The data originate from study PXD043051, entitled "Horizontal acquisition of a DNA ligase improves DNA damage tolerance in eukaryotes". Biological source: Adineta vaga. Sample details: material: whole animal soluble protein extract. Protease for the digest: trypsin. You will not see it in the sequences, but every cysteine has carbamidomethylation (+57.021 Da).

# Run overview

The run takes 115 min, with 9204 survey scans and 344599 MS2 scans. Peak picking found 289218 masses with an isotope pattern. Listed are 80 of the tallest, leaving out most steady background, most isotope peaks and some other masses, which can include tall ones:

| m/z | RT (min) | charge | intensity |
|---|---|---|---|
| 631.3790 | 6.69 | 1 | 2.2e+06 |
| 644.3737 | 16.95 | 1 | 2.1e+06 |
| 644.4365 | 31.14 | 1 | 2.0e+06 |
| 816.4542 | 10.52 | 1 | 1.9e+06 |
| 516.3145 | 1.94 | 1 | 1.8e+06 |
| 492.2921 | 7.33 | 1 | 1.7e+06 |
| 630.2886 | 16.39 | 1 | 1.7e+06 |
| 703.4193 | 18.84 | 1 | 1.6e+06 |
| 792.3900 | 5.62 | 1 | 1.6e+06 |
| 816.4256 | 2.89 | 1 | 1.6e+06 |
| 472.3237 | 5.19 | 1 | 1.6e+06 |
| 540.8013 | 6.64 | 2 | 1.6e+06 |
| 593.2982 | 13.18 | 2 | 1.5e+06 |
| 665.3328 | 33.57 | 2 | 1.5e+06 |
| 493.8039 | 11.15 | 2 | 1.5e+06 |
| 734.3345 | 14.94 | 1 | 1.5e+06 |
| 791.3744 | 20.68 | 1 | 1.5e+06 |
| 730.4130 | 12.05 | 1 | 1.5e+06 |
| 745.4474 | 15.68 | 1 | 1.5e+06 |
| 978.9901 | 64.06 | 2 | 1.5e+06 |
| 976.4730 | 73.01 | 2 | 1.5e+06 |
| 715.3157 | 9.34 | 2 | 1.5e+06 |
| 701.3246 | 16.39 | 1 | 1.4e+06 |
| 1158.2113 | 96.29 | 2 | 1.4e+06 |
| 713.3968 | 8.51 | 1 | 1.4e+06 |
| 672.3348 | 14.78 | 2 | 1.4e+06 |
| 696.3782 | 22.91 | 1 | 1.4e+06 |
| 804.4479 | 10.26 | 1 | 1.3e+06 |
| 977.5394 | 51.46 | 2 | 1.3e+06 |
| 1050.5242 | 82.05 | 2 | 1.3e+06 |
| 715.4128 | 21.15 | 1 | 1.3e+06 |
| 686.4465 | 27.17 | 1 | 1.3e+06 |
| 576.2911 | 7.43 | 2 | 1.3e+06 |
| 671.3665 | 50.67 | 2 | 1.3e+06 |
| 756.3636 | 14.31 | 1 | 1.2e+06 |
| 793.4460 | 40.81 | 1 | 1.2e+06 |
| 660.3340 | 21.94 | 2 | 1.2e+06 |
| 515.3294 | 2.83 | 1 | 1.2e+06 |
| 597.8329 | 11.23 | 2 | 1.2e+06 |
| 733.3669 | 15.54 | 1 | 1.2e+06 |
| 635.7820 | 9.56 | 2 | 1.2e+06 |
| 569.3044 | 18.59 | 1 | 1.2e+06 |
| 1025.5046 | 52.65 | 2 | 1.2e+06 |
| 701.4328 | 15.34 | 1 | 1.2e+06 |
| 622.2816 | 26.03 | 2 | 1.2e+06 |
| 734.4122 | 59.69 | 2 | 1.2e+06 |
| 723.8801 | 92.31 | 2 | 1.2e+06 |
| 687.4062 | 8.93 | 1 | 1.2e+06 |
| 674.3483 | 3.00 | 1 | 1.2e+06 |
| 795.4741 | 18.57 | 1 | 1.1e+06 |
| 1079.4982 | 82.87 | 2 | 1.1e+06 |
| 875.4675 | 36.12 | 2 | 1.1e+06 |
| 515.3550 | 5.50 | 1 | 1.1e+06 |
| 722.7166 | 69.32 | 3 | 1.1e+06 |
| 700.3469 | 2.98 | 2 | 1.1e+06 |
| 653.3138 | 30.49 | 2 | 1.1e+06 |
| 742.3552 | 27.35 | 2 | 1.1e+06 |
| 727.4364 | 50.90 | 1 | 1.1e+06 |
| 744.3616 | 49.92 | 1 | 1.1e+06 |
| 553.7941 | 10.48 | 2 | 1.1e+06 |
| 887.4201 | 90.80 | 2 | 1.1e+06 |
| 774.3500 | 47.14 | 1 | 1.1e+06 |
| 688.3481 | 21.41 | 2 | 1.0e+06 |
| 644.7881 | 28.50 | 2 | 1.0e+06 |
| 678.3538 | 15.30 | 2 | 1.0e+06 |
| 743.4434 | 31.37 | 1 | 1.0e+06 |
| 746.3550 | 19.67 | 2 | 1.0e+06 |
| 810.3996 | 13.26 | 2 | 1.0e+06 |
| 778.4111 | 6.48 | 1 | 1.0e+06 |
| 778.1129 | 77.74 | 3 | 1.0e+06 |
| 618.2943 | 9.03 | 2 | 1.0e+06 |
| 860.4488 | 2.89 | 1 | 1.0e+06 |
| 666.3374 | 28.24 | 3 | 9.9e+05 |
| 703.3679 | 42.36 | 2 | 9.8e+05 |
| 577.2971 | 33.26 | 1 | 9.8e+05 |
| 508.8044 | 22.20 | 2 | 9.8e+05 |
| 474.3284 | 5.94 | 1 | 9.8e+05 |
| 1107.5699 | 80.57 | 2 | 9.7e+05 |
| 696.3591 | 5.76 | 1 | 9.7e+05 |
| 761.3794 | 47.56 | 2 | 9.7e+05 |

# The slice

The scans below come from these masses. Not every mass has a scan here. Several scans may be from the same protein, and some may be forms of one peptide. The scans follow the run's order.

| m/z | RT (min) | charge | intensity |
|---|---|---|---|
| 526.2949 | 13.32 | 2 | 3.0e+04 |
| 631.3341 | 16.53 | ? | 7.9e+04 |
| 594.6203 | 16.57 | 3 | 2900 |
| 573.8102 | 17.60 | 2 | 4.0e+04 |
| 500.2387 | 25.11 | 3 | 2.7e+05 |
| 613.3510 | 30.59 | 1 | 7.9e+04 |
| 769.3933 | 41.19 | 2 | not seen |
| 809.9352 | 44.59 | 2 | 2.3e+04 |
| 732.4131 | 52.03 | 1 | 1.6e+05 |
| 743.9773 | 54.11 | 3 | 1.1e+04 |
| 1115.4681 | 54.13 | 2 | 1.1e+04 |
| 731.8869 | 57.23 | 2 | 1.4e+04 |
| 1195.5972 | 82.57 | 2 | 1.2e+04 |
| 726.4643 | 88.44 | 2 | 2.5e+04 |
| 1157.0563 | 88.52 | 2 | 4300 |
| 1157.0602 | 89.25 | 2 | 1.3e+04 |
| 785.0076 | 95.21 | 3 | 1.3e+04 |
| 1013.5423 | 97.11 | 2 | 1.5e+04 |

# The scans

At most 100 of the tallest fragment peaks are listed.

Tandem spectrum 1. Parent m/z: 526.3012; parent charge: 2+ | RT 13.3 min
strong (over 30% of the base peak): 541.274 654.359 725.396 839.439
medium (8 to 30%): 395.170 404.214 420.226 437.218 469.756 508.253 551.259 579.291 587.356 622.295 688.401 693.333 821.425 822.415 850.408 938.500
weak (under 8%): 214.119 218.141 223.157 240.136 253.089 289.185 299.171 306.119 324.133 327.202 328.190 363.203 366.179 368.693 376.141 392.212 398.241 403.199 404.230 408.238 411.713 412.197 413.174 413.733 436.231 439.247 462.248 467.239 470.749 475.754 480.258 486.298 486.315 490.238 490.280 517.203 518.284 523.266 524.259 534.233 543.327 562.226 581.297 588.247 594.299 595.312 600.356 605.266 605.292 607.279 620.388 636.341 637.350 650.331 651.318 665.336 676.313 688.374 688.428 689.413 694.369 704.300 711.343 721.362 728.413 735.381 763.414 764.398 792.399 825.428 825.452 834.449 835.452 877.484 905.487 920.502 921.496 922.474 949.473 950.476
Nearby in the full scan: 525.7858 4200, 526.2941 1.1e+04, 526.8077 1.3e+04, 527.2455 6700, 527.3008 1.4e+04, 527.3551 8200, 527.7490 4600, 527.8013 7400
Assigned peaks:
ion	m/z
y_3 +AAK	289.185
y_4 +D	404.214
y_5 +H	541.274
y_6 +L	654.359
y_7 +A	725.396
y_7++	363.203
y_8 +N	839.439
y_8++	420.226
y_9 +V	938.500
y_9++	469.756
b_3 +LVN	327.202
b_4 +A	398.241
b_7 +LHD	763.414
b_8 +A	834.449
b_9 +A	905.487
y_5-H2O	523.266
y_6-H2O	636.341
y_8-H2O	821.425
y_8-NH3	822.415
y_8-NH3++	411.713
y_9-H2O	920.502
int. VN	214.119
int. NAL	299.171
int. HDA	324.133
int. LHD	366.179
int. HDAA	395.170
int. NALH	436.231
int. ALHD	437.218
Top hit: LVNALHDAAK
Estimated probability: 0.99
Source protein: Osteoclast-stimulating factor 1 (XAT740_LOCUS30549, A0A815G244, Adineta ricciae)

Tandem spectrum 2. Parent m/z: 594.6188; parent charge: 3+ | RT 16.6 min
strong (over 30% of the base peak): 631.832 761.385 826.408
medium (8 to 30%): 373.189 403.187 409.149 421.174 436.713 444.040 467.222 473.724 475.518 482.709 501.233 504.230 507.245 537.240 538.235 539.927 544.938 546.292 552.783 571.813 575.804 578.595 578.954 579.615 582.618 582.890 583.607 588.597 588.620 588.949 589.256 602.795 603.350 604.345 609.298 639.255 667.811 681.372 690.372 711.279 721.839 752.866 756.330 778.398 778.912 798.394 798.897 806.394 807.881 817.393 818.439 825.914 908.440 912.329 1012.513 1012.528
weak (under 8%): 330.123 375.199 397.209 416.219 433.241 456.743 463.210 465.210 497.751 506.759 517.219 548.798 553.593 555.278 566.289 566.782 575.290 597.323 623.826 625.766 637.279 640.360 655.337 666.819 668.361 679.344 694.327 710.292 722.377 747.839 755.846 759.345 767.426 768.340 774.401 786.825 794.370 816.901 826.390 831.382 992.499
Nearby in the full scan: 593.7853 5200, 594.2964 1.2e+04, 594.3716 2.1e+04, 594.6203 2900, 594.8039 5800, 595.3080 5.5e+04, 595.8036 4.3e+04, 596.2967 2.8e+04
Assigned peaks:
ion	m/z
y_4	433.241
y_6 +GI	603.350
y_7 +S	690.372
y_8 +Q	818.439
y_10 +GH	1012.513
y_10++	506.759
y_11++ +H	575.290
y_12++ +L	631.832
y_13++ +V	681.372
y_14++ +C	761.385
y_15++ +E	825.914
b_8++	482.709
y_4-NH3	416.219
y_10-H2O++	497.751
y_11-H2O++	566.289
y_11-NH3++	566.782
y_14-NH3++	752.866
y_15-H2O++	816.901
y_15-NH3++	817.393
b_9-NH3++	538.235
b_14-NH3++	759.345
p-H2O+++	588.620
p-NH3+++	588.949
int. CVL	373.189
Top hit: MECVLHGHQSGINATK
Estimated probability: 0.99
Source protein: Bromo domain-containing protein (EDS130_LOCUS3717, A0A813R7P4, Adineta ricciae)

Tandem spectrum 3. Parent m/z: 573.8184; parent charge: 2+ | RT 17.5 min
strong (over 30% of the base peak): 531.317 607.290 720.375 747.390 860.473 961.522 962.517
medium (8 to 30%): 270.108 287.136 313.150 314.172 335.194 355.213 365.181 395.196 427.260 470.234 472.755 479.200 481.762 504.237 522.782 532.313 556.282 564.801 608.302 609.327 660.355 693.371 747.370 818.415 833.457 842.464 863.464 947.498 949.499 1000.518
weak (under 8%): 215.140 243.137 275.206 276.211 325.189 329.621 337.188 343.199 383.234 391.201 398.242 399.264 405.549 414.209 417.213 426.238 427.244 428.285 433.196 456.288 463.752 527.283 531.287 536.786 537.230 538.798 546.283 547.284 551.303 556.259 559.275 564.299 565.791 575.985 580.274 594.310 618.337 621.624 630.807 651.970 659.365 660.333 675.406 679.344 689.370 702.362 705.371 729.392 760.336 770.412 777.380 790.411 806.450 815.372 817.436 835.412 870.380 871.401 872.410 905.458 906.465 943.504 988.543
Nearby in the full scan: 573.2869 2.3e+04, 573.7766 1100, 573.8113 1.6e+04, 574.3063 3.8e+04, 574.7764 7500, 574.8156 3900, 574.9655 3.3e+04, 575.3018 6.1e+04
Assigned peaks:
ion	m/z
y_3 +AHK	355.213
y_4 +D	470.234
y_5 +H	607.290
y_6 +I	720.375
y_7 +L	833.457
y_8 +E	962.517
y_8++	481.762
b_3 +ALE	314.172
b_4 +L	427.260
b_8	863.464
b_9 +H	1000.518
y_6-H2O	702.362
y_8-H2O++	472.755
p-H2O++	564.801
Top hit: ALELIHDAHK
Estimated probability: 0.98
Source protein: Amidohydrolase-related domain-containing protein (OKA104_LOCUS3936, A0A818JZK0, Adineta steineri)

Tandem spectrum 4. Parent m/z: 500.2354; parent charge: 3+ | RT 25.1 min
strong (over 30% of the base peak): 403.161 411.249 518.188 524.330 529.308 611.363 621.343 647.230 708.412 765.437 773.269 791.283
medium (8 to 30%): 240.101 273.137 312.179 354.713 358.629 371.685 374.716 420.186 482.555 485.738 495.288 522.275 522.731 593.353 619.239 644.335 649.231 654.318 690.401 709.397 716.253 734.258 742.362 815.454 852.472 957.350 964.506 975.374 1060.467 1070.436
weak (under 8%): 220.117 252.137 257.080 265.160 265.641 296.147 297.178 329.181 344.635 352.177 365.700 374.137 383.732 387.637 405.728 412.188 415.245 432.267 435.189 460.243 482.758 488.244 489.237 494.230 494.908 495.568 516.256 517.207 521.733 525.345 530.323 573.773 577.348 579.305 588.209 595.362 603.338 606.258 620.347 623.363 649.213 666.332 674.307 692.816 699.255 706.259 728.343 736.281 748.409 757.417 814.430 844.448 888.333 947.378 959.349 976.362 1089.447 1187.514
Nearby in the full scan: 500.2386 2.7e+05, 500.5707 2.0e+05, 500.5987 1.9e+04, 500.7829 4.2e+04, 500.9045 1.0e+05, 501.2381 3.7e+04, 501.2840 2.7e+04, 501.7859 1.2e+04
Assigned peaks: no ion series assigned
Top hit: no peptide assigned

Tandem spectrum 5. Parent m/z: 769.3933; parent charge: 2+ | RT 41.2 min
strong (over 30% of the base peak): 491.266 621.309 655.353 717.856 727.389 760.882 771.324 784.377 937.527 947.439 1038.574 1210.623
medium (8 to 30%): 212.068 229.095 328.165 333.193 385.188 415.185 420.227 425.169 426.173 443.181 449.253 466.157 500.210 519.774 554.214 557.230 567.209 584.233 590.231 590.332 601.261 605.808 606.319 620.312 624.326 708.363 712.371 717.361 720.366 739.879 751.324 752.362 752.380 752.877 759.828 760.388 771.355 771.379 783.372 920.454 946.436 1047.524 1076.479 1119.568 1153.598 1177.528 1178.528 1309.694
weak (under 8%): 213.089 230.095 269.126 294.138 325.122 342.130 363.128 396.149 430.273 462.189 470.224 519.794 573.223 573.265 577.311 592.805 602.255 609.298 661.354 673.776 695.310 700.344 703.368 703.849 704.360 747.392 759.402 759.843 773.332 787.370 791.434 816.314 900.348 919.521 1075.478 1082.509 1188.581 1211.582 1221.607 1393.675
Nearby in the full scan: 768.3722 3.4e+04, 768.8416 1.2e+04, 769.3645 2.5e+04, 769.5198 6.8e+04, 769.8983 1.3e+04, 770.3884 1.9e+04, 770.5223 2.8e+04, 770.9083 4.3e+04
Assigned peaks:
ion	m/z
y_2 +WK	333.193
y_3 +S	420.227
y_4 +A	491.266
y_5 +V	590.332
y_6 +H	727.389
y_8 +PL	937.527
y_9 +T	1038.574
y_9++	519.794
y_10 +D	1153.598
y_10++	577.311
y_11 +G	1210.623
y_11++	605.808
y_12 +V	1309.694
y_12++	655.353
y_13++ +N	712.371
b_2 +NN	229.095
b_3 +V	328.165
b_4 +G	385.188
b_5 +D	500.210
b_6 +T	601.261
b_10	1047.524
y_8-H2O	919.521
y_13-H2O++	703.368
y_13-NH3++	703.849
b_2-NH3	212.068
b_6-NH3	584.233
b_12-NH3	1188.581
a_6	573.265
p-H2O++	760.388
p-NH3++	760.882
int. TPLH	449.253
Top hit: NNVGDTPLHVASWK
Estimated probability: 0.99
Source protein: Osteoclast-stimulating factor 1 (XAT740_LOCUS30549, A0A815G244, Adineta ricciae)
Probable co-eluting peptide: ETETEYYECALK [z=2] - b_5 590.231, y_5 620.312, y_6 783.372, y_7 946.436, y_8 1075.478

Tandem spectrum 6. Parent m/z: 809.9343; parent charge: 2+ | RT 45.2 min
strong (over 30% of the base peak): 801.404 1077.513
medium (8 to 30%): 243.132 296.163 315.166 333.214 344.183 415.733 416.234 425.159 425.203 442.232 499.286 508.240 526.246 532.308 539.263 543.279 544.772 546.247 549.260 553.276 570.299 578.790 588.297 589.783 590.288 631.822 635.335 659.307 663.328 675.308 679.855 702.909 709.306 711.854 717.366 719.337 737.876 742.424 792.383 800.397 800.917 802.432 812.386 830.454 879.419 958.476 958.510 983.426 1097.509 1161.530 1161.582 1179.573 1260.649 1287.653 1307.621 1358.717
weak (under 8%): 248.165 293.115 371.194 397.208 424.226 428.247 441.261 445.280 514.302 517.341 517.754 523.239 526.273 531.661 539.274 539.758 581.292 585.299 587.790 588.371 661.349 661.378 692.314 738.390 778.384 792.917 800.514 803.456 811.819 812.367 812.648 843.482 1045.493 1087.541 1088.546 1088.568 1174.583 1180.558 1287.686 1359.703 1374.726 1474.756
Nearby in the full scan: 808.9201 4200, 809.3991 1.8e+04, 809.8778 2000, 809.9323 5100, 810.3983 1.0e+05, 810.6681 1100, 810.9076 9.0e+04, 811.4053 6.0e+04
Assigned peaks:
ion	m/z
y_4	445.280
y_5 +S	532.308
y_6 +Q[Deamidated]	661.349
b_4	441.261
b_5 +E	570.299
b_6 +F	717.366
b_7 +L	830.454
b_7++	415.733
b_8 +Q	958.510
b_9 +Q[Deamidated]	1087.541
b_10 +S	1174.583
b_10++	587.790
b_11 +L	1287.686
b_12 +A	1358.717
b_12++	679.855
y_3-NH3	315.166
y_4-NH3	428.247
y_5-H2O	514.302
y_10-NH3	1161.582
y_10-NH3++	581.292
b_4-NH3	424.226
b_5-NH3	553.276
b_10-H2O++	578.790
b_11-H2O++	635.335
p-H2O++	800.917
p-NH3++	801.404
int. LQQ[Deamidated]	371.194
b_7++ 13C	416.234
b_9 13C	1088.546
Top hit: RGNIEFLQQ[Deamidated]SLANK
Estimated probability: 0.99
Source protein: Osteoclast-stimulating factor 1 (XAT740_LOCUS30549, A0A815G244, Adineta ricciae)

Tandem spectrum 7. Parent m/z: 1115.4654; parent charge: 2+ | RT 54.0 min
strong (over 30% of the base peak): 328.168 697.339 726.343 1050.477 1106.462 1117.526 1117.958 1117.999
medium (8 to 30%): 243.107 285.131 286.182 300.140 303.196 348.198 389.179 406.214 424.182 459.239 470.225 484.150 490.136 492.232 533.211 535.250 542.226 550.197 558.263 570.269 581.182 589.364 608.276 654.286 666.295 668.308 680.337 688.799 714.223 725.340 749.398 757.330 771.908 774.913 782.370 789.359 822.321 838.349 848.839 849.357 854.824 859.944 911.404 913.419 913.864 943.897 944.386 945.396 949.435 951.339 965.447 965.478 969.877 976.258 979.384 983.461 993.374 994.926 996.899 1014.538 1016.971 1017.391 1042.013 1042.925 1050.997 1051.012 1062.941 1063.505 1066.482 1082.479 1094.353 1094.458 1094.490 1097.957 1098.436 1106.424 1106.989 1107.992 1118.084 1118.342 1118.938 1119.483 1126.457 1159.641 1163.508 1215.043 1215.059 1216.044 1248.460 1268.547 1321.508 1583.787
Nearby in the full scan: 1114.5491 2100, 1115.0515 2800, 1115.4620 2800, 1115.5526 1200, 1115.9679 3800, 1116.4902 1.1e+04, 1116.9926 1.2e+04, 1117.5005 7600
Assigned peaks: no ion series assigned
Top hit: no reliable match

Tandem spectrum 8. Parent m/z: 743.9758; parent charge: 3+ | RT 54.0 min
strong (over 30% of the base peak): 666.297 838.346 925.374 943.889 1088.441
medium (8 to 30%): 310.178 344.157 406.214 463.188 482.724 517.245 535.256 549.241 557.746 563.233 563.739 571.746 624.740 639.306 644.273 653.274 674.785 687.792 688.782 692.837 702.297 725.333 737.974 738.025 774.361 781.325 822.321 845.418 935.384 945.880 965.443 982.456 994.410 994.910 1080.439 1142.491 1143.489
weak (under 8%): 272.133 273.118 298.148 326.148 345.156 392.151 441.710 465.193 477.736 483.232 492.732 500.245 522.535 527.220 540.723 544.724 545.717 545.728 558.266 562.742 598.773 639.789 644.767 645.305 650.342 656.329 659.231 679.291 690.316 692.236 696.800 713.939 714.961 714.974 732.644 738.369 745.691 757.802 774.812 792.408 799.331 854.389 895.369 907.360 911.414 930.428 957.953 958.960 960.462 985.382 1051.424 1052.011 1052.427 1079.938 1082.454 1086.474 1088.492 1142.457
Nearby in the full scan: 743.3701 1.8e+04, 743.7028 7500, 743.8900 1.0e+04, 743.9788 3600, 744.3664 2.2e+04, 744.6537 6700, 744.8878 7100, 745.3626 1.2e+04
Assigned peaks: no ion series assigned
Top hit: unassigned

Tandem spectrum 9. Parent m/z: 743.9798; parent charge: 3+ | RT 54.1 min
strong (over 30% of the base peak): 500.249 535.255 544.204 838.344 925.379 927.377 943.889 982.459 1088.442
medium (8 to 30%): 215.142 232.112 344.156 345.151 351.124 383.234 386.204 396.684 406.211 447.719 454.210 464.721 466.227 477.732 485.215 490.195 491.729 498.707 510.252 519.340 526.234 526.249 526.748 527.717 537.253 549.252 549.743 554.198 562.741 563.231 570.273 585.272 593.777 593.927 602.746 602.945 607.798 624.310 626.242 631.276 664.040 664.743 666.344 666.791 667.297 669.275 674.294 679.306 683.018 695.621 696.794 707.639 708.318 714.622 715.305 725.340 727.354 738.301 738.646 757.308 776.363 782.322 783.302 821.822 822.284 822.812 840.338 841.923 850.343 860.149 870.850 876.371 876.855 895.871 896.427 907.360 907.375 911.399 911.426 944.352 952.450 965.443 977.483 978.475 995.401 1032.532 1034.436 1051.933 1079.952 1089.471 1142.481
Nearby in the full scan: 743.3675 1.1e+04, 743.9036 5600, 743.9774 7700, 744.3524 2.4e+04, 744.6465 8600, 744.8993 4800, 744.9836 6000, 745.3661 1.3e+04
Assigned peaks: no ion series assigned
Top hit: no reliable match

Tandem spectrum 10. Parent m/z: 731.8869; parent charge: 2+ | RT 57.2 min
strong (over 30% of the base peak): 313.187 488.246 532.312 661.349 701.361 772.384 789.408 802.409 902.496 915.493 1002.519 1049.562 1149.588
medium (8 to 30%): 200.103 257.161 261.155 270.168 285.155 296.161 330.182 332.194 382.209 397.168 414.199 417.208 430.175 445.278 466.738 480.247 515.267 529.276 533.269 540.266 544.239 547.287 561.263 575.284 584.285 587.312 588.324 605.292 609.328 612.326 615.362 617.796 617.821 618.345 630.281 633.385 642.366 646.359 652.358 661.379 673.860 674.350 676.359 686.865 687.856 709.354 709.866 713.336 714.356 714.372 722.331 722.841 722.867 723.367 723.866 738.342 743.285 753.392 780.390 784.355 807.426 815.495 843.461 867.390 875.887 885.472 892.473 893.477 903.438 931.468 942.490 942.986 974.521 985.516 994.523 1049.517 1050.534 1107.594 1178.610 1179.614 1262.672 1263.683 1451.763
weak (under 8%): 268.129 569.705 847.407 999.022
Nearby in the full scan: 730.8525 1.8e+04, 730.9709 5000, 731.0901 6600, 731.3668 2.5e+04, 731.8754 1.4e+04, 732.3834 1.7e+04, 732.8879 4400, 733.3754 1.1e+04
Against scan 6, this peptide measures about 156.09 Da lighter. Recurring here: that scan's y_4, y_5 and y_6. Moved by the same mass: scan 6's b_5 to 414.199 (b_4 here), b_6 to 561.263 (b_5 here), b_7 to 674.350 (b_6 here), b_8 to 802.409 (b_7 here), b_9 to 931.468 (b_8 here).
Assigned peaks:
ion	m/z
y_2 +NK	261.155
y_3 +A	332.194
y_4 +L	445.278
y_5 +S	532.312
y_6 +Q[Deamidated]	661.349
y_7 +Q	789.408
y_8 +L	902.496
y_9 +F	1049.562
y_10 +E	1178.610
y_11++ +I	646.359
b_3 +GNI	285.155
b_4 +E	414.199
b_5 +F	561.263
b_6 +L	674.350
b_7 +Q	802.409
b_8 +Q[Deamidated]	931.468
y_7-NH3	772.384
y_8-NH3	885.472
b_3-NH3	268.129
b_4-NH3	397.168
b_5-NH3	544.239
a_3	257.161
a_5	533.269
p-H2O++	722.867
p-NH3++	723.367
p-NH3++ 13C	723.866
y_10 13C	1179.614
Top hit: GNIEFLQQ[Deamidated]SLANK
Estimated probability: 0.99
Source protein: Osteoclast-stimulating factor 1 (XAT740_LOCUS30549, A0A815G244, Adineta ricciae)

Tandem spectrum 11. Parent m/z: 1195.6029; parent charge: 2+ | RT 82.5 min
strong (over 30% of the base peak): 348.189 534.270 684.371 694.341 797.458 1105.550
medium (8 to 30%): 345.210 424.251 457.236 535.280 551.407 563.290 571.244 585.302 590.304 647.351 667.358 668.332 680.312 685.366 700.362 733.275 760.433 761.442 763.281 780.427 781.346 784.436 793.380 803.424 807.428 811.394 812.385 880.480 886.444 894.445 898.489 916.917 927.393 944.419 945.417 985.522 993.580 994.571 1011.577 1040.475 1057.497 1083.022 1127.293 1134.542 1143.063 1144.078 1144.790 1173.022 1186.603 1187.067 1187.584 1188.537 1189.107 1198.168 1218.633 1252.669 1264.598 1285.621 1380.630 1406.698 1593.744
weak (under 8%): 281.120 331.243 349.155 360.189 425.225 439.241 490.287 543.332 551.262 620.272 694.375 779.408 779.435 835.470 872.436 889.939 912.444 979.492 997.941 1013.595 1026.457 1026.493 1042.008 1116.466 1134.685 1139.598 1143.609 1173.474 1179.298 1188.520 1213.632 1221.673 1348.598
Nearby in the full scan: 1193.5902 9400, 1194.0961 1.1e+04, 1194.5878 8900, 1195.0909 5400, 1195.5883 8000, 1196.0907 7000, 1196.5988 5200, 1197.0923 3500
Assigned peaks:
ion	m/z
y_6	694.341
y_7 +I	807.428
y_8 +S	894.445
y_10 +PN	1105.550
y_11 +I	1218.633
b_6	781.346
b_7 +Y	944.419
b_8 +I	1057.497
b_10 +DI	1285.621
b_7-NH3	927.393
b_8-NH3	1040.475
p-NH3++	1187.067
Top hit: YFLNDQYIDIPNSIPYSEAK
Estimated probability: 0.85
Source protein: Bromo domain-containing protein (EDS130_LOCUS3717, A0A813R7P4, Adineta ricciae)

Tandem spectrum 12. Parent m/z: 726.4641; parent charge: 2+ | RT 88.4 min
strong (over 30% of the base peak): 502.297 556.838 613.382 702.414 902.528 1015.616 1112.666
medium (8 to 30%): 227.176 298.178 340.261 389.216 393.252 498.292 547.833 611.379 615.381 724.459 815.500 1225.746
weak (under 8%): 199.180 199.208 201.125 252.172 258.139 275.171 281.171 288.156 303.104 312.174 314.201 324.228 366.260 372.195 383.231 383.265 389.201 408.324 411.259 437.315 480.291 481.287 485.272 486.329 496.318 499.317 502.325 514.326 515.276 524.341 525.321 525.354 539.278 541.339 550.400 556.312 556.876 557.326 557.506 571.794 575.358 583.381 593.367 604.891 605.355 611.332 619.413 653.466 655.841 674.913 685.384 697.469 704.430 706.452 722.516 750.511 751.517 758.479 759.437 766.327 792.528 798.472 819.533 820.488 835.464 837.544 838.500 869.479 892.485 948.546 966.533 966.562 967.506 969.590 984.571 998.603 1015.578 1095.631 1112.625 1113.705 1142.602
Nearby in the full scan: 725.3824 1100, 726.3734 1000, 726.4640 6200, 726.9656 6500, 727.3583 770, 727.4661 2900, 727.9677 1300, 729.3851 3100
Assigned peaks:
ion	m/z
y_2 +QK	275.171
y_3 +N	389.216
y_4 +I	502.297
y_5 +I	615.381
y_6 +S	702.414
y_7 +L	815.500
y_8 +S	902.528
y_9 +L	1015.616
y_10 +P	1112.666
y_10++	556.838
y_11 +L	1225.746
y_11++	613.382
b_2 +LL	227.176
b_3 +L	340.261
b_4 +P	437.315
b_5 +L	550.400
b_7 +SL	750.511
b_8 +S	837.544
y_3-NH3	372.195
y_4-NH3	485.272
y_6-NH3	685.384
y_7-NH3	798.472
y_9-NH3	998.603
y_10-NH3	1095.631
y_10-H2O++	547.833
b_6-H2O	619.413
b_8-H2O	819.533
a_2	199.180
a_7	722.516
int. LS	201.125
int. SLS	288.156
int. PLS	298.178
int. LLP	324.228
int. LPLS	411.259
int. PLSLS	498.292
int. PLSLSI	611.379
Top hit: LLLPLSLSIINQK
Estimated probability: 0.99
Source protein: Osteoclast-stimulating factor 1 (XAT740_LOCUS30549, A0A815G244, Adineta ricciae)

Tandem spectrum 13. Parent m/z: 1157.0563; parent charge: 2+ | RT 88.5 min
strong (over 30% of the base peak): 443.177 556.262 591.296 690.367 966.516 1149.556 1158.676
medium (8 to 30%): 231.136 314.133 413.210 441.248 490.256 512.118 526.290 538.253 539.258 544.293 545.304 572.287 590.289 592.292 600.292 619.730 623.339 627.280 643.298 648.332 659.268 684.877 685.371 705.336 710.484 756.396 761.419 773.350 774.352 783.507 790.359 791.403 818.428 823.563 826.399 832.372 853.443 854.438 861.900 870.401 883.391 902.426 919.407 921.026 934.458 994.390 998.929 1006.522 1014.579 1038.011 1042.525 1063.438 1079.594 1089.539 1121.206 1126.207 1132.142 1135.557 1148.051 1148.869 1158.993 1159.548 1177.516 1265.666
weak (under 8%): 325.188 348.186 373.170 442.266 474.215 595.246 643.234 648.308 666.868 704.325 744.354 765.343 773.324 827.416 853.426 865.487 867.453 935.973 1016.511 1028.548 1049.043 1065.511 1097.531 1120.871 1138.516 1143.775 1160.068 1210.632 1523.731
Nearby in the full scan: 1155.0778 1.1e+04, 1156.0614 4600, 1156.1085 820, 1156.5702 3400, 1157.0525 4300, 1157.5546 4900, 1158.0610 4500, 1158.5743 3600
Assigned peaks:
ion	m/z
y_4	490.256
y_5 +T	591.296
y_6 +V	690.367
y_7 +Y	853.426
y_8 +L	966.516
y_9 +I	1079.594
y_11 +GE	1265.666
y_13 +EE	1523.731
y_16++ +LSF	935.973
b_3 +SPE	314.133
b_4 +E	443.177
b_5 +L	556.262
b_6 +S	643.298
b_7 +F	790.359
b_8 +E	919.407
b_5-H2O	538.253
p-H2O++	1148.051
Top hit: SPEELSFEEGEILYVTDDIK
Estimated probability: 0.99
Source protein: Osteoclast-stimulating factor 1 (XAT740_LOCUS30549, A0A815G244, Adineta ricciae)

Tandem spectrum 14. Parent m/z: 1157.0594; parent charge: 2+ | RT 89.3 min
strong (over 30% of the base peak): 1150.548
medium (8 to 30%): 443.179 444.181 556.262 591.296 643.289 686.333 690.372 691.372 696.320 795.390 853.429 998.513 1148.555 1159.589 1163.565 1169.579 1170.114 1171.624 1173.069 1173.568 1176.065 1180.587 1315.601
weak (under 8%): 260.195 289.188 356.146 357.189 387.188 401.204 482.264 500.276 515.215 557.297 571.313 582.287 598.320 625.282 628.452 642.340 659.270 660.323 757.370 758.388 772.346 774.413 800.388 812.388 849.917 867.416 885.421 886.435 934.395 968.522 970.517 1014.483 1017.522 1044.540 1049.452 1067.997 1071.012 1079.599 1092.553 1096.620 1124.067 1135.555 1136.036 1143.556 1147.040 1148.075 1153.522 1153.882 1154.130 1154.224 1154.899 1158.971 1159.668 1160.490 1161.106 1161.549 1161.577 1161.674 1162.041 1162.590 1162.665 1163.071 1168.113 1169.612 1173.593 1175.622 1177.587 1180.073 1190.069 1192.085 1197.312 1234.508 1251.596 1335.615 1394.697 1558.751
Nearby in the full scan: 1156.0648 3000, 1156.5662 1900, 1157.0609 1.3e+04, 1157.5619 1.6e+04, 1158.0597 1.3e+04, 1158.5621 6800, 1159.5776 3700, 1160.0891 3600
Same precursor as scan 13. Recurring here: that scan's b_4, b_5, b_6, y_5, y_6, y_7 and y_9.
Assigned peaks:
ion	m/z
y_2 +IK	260.195
y_5 +TDD	591.296
y_6 +V	690.372
y_7 +Y	853.429
y_9 +IL	1079.599
y_12 +EGE	1394.697
b_4	443.179
b_5 +L	556.262
b_6 +S	643.289
b_11	1234.508
b_6-H2O	625.282
b_7-H2O	772.346
p-NH3++	1148.555
Top hit: SPEELSFEEGEILYVTDDIK
Estimated probability: 0.90
Source protein: Osteoclast-stimulating factor 1 (XAT740_LOCUS30549, A0A815G244, Adineta ricciae)

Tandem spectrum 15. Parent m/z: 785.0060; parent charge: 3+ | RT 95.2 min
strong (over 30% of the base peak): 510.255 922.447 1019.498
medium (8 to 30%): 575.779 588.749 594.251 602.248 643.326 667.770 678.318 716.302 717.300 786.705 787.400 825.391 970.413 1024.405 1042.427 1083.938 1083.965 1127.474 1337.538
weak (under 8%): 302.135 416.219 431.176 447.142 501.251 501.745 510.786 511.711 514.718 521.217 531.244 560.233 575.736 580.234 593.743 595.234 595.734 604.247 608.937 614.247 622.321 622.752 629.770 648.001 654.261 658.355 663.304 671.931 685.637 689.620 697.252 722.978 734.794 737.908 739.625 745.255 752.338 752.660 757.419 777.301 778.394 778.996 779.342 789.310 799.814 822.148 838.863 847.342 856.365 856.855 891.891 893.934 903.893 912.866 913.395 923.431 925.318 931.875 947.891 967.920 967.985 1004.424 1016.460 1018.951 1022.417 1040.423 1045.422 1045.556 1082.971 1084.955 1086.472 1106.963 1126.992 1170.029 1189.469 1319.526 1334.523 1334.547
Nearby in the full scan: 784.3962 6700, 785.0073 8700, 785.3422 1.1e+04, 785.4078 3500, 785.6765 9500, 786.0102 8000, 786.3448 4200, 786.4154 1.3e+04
Assigned peaks: no ion series assigned
Top hit: unidentified

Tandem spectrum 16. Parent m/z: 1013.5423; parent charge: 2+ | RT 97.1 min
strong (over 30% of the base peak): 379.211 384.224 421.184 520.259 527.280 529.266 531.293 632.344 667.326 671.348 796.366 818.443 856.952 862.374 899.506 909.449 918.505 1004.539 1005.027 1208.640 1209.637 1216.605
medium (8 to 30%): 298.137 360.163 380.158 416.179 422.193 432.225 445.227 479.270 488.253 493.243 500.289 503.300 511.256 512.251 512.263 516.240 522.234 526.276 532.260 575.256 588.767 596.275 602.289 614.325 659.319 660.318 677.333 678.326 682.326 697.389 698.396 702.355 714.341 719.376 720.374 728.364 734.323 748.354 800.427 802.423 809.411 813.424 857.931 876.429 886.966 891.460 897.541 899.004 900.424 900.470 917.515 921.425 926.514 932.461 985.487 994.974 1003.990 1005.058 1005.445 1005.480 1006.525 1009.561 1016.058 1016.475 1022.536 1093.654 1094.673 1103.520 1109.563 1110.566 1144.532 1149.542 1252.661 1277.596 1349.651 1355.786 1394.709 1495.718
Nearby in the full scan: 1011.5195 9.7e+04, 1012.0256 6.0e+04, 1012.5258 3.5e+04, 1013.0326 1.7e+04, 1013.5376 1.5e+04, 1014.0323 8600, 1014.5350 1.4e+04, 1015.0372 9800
Assigned peaks:
ion	m/z
y_3 +NCK	421.184
y_4 +V	520.259
y_5 +F	667.326
y_6 +E	796.366
y_7 +I	909.449
y_8 +L	1022.536
y_9 +S	1109.563
y_10 +V	1208.640
y_12 +SV	1394.709
b_4	384.224
b_5 +F	531.293
b_6 +T	632.344
b_7 +S	719.376
b_8 +V	818.443
b_9 +V	917.515
b_10 +S	1004.539
y_14-NH3++	813.424
b_6-H2O	614.325
b_7-NH3	702.355
b_8-H2O	800.427
b_9-H2O	899.506
b_9-NH3	900.470
a_5	503.300
p-NH3++	1005.027
int. GVQF	432.225
y_9 13C	1110.566
y_10 13C	1209.637
Top hit: VGVQFTSVVSLIEFVNCK
Estimated probability: 0.99
Source protein: C-CAP/cofactor C-like domain-containing protein (XAT740_LOCUS9961, A0A814C497, Adineta ricciae)

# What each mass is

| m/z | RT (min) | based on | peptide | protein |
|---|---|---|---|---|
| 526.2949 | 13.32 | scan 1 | LVNALHDAAK | Osteoclast-stimulating factor 1 (A0A815G244) |
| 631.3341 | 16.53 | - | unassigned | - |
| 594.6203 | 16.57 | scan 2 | MECVLHGHQSGINATK | Bromo domain-containing protein (A0A813R7P4) |
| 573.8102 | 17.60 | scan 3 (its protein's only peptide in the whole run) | ALELIHDAHK | Amidohydrolase-related domain-containing protein (A0A818JZK0) (rests on one peptide) |
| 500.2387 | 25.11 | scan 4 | unassigned | - |
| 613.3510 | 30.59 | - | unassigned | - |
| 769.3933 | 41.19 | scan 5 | NNVGDTPLHVASWK | Osteoclast-stimulating factor 1 (A0A815G244) |
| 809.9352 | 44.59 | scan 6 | RGNIEFLQQ[Deamidated]SLANK | Osteoclast-stimulating factor 1 (A0A815G244) |
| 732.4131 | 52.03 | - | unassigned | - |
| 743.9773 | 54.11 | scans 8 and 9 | unassigned | - |
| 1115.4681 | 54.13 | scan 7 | unassigned | - |
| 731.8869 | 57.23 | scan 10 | GNIEFLQQ[Deamidated]SLANK | Osteoclast-stimulating factor 1 (A0A815G244) |
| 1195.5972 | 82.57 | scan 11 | YFLNDQYIDIPNSIPYSEAK | Bromo domain-containing protein (A0A813R7P4) |
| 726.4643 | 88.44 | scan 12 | LLLPLSLSIINQK | Osteoclast-stimulating factor 1 (A0A815G244) |
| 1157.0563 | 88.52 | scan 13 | SPEELSFEEGEILYVTDDIK | Osteoclast-stimulating factor 1 (A0A815G244) |
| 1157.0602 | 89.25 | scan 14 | SPEELSFEEGEILYVTDDIK | Osteoclast-stimulating factor 1 (A0A815G244) |
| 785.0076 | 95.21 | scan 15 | unassigned | - |
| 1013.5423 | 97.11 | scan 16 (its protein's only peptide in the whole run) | VGVQFTSVVSLIEFVNCK | C-CAP/cofactor C-like domain-containing protein (A0A814C497) (rests on one peptide) |

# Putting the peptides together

- Scans 1, 5, 6, 10, 12, 13 and 14: 6 peptides of Osteoclast-stimulating factor 1 (XAT740_LOCUS30549, A0A815G244, Adineta ricciae). These scans cover residues 33-52, 82-105 and 133-159 of its 226 residues.
- Scans 2 and 11: 2 peptides of Bromo domain-containing protein (EDS130_LOCUS3717, A0A813R7P4, Adineta ricciae). These scans cover residues 249-264 and 498-517 of its 1743 residues.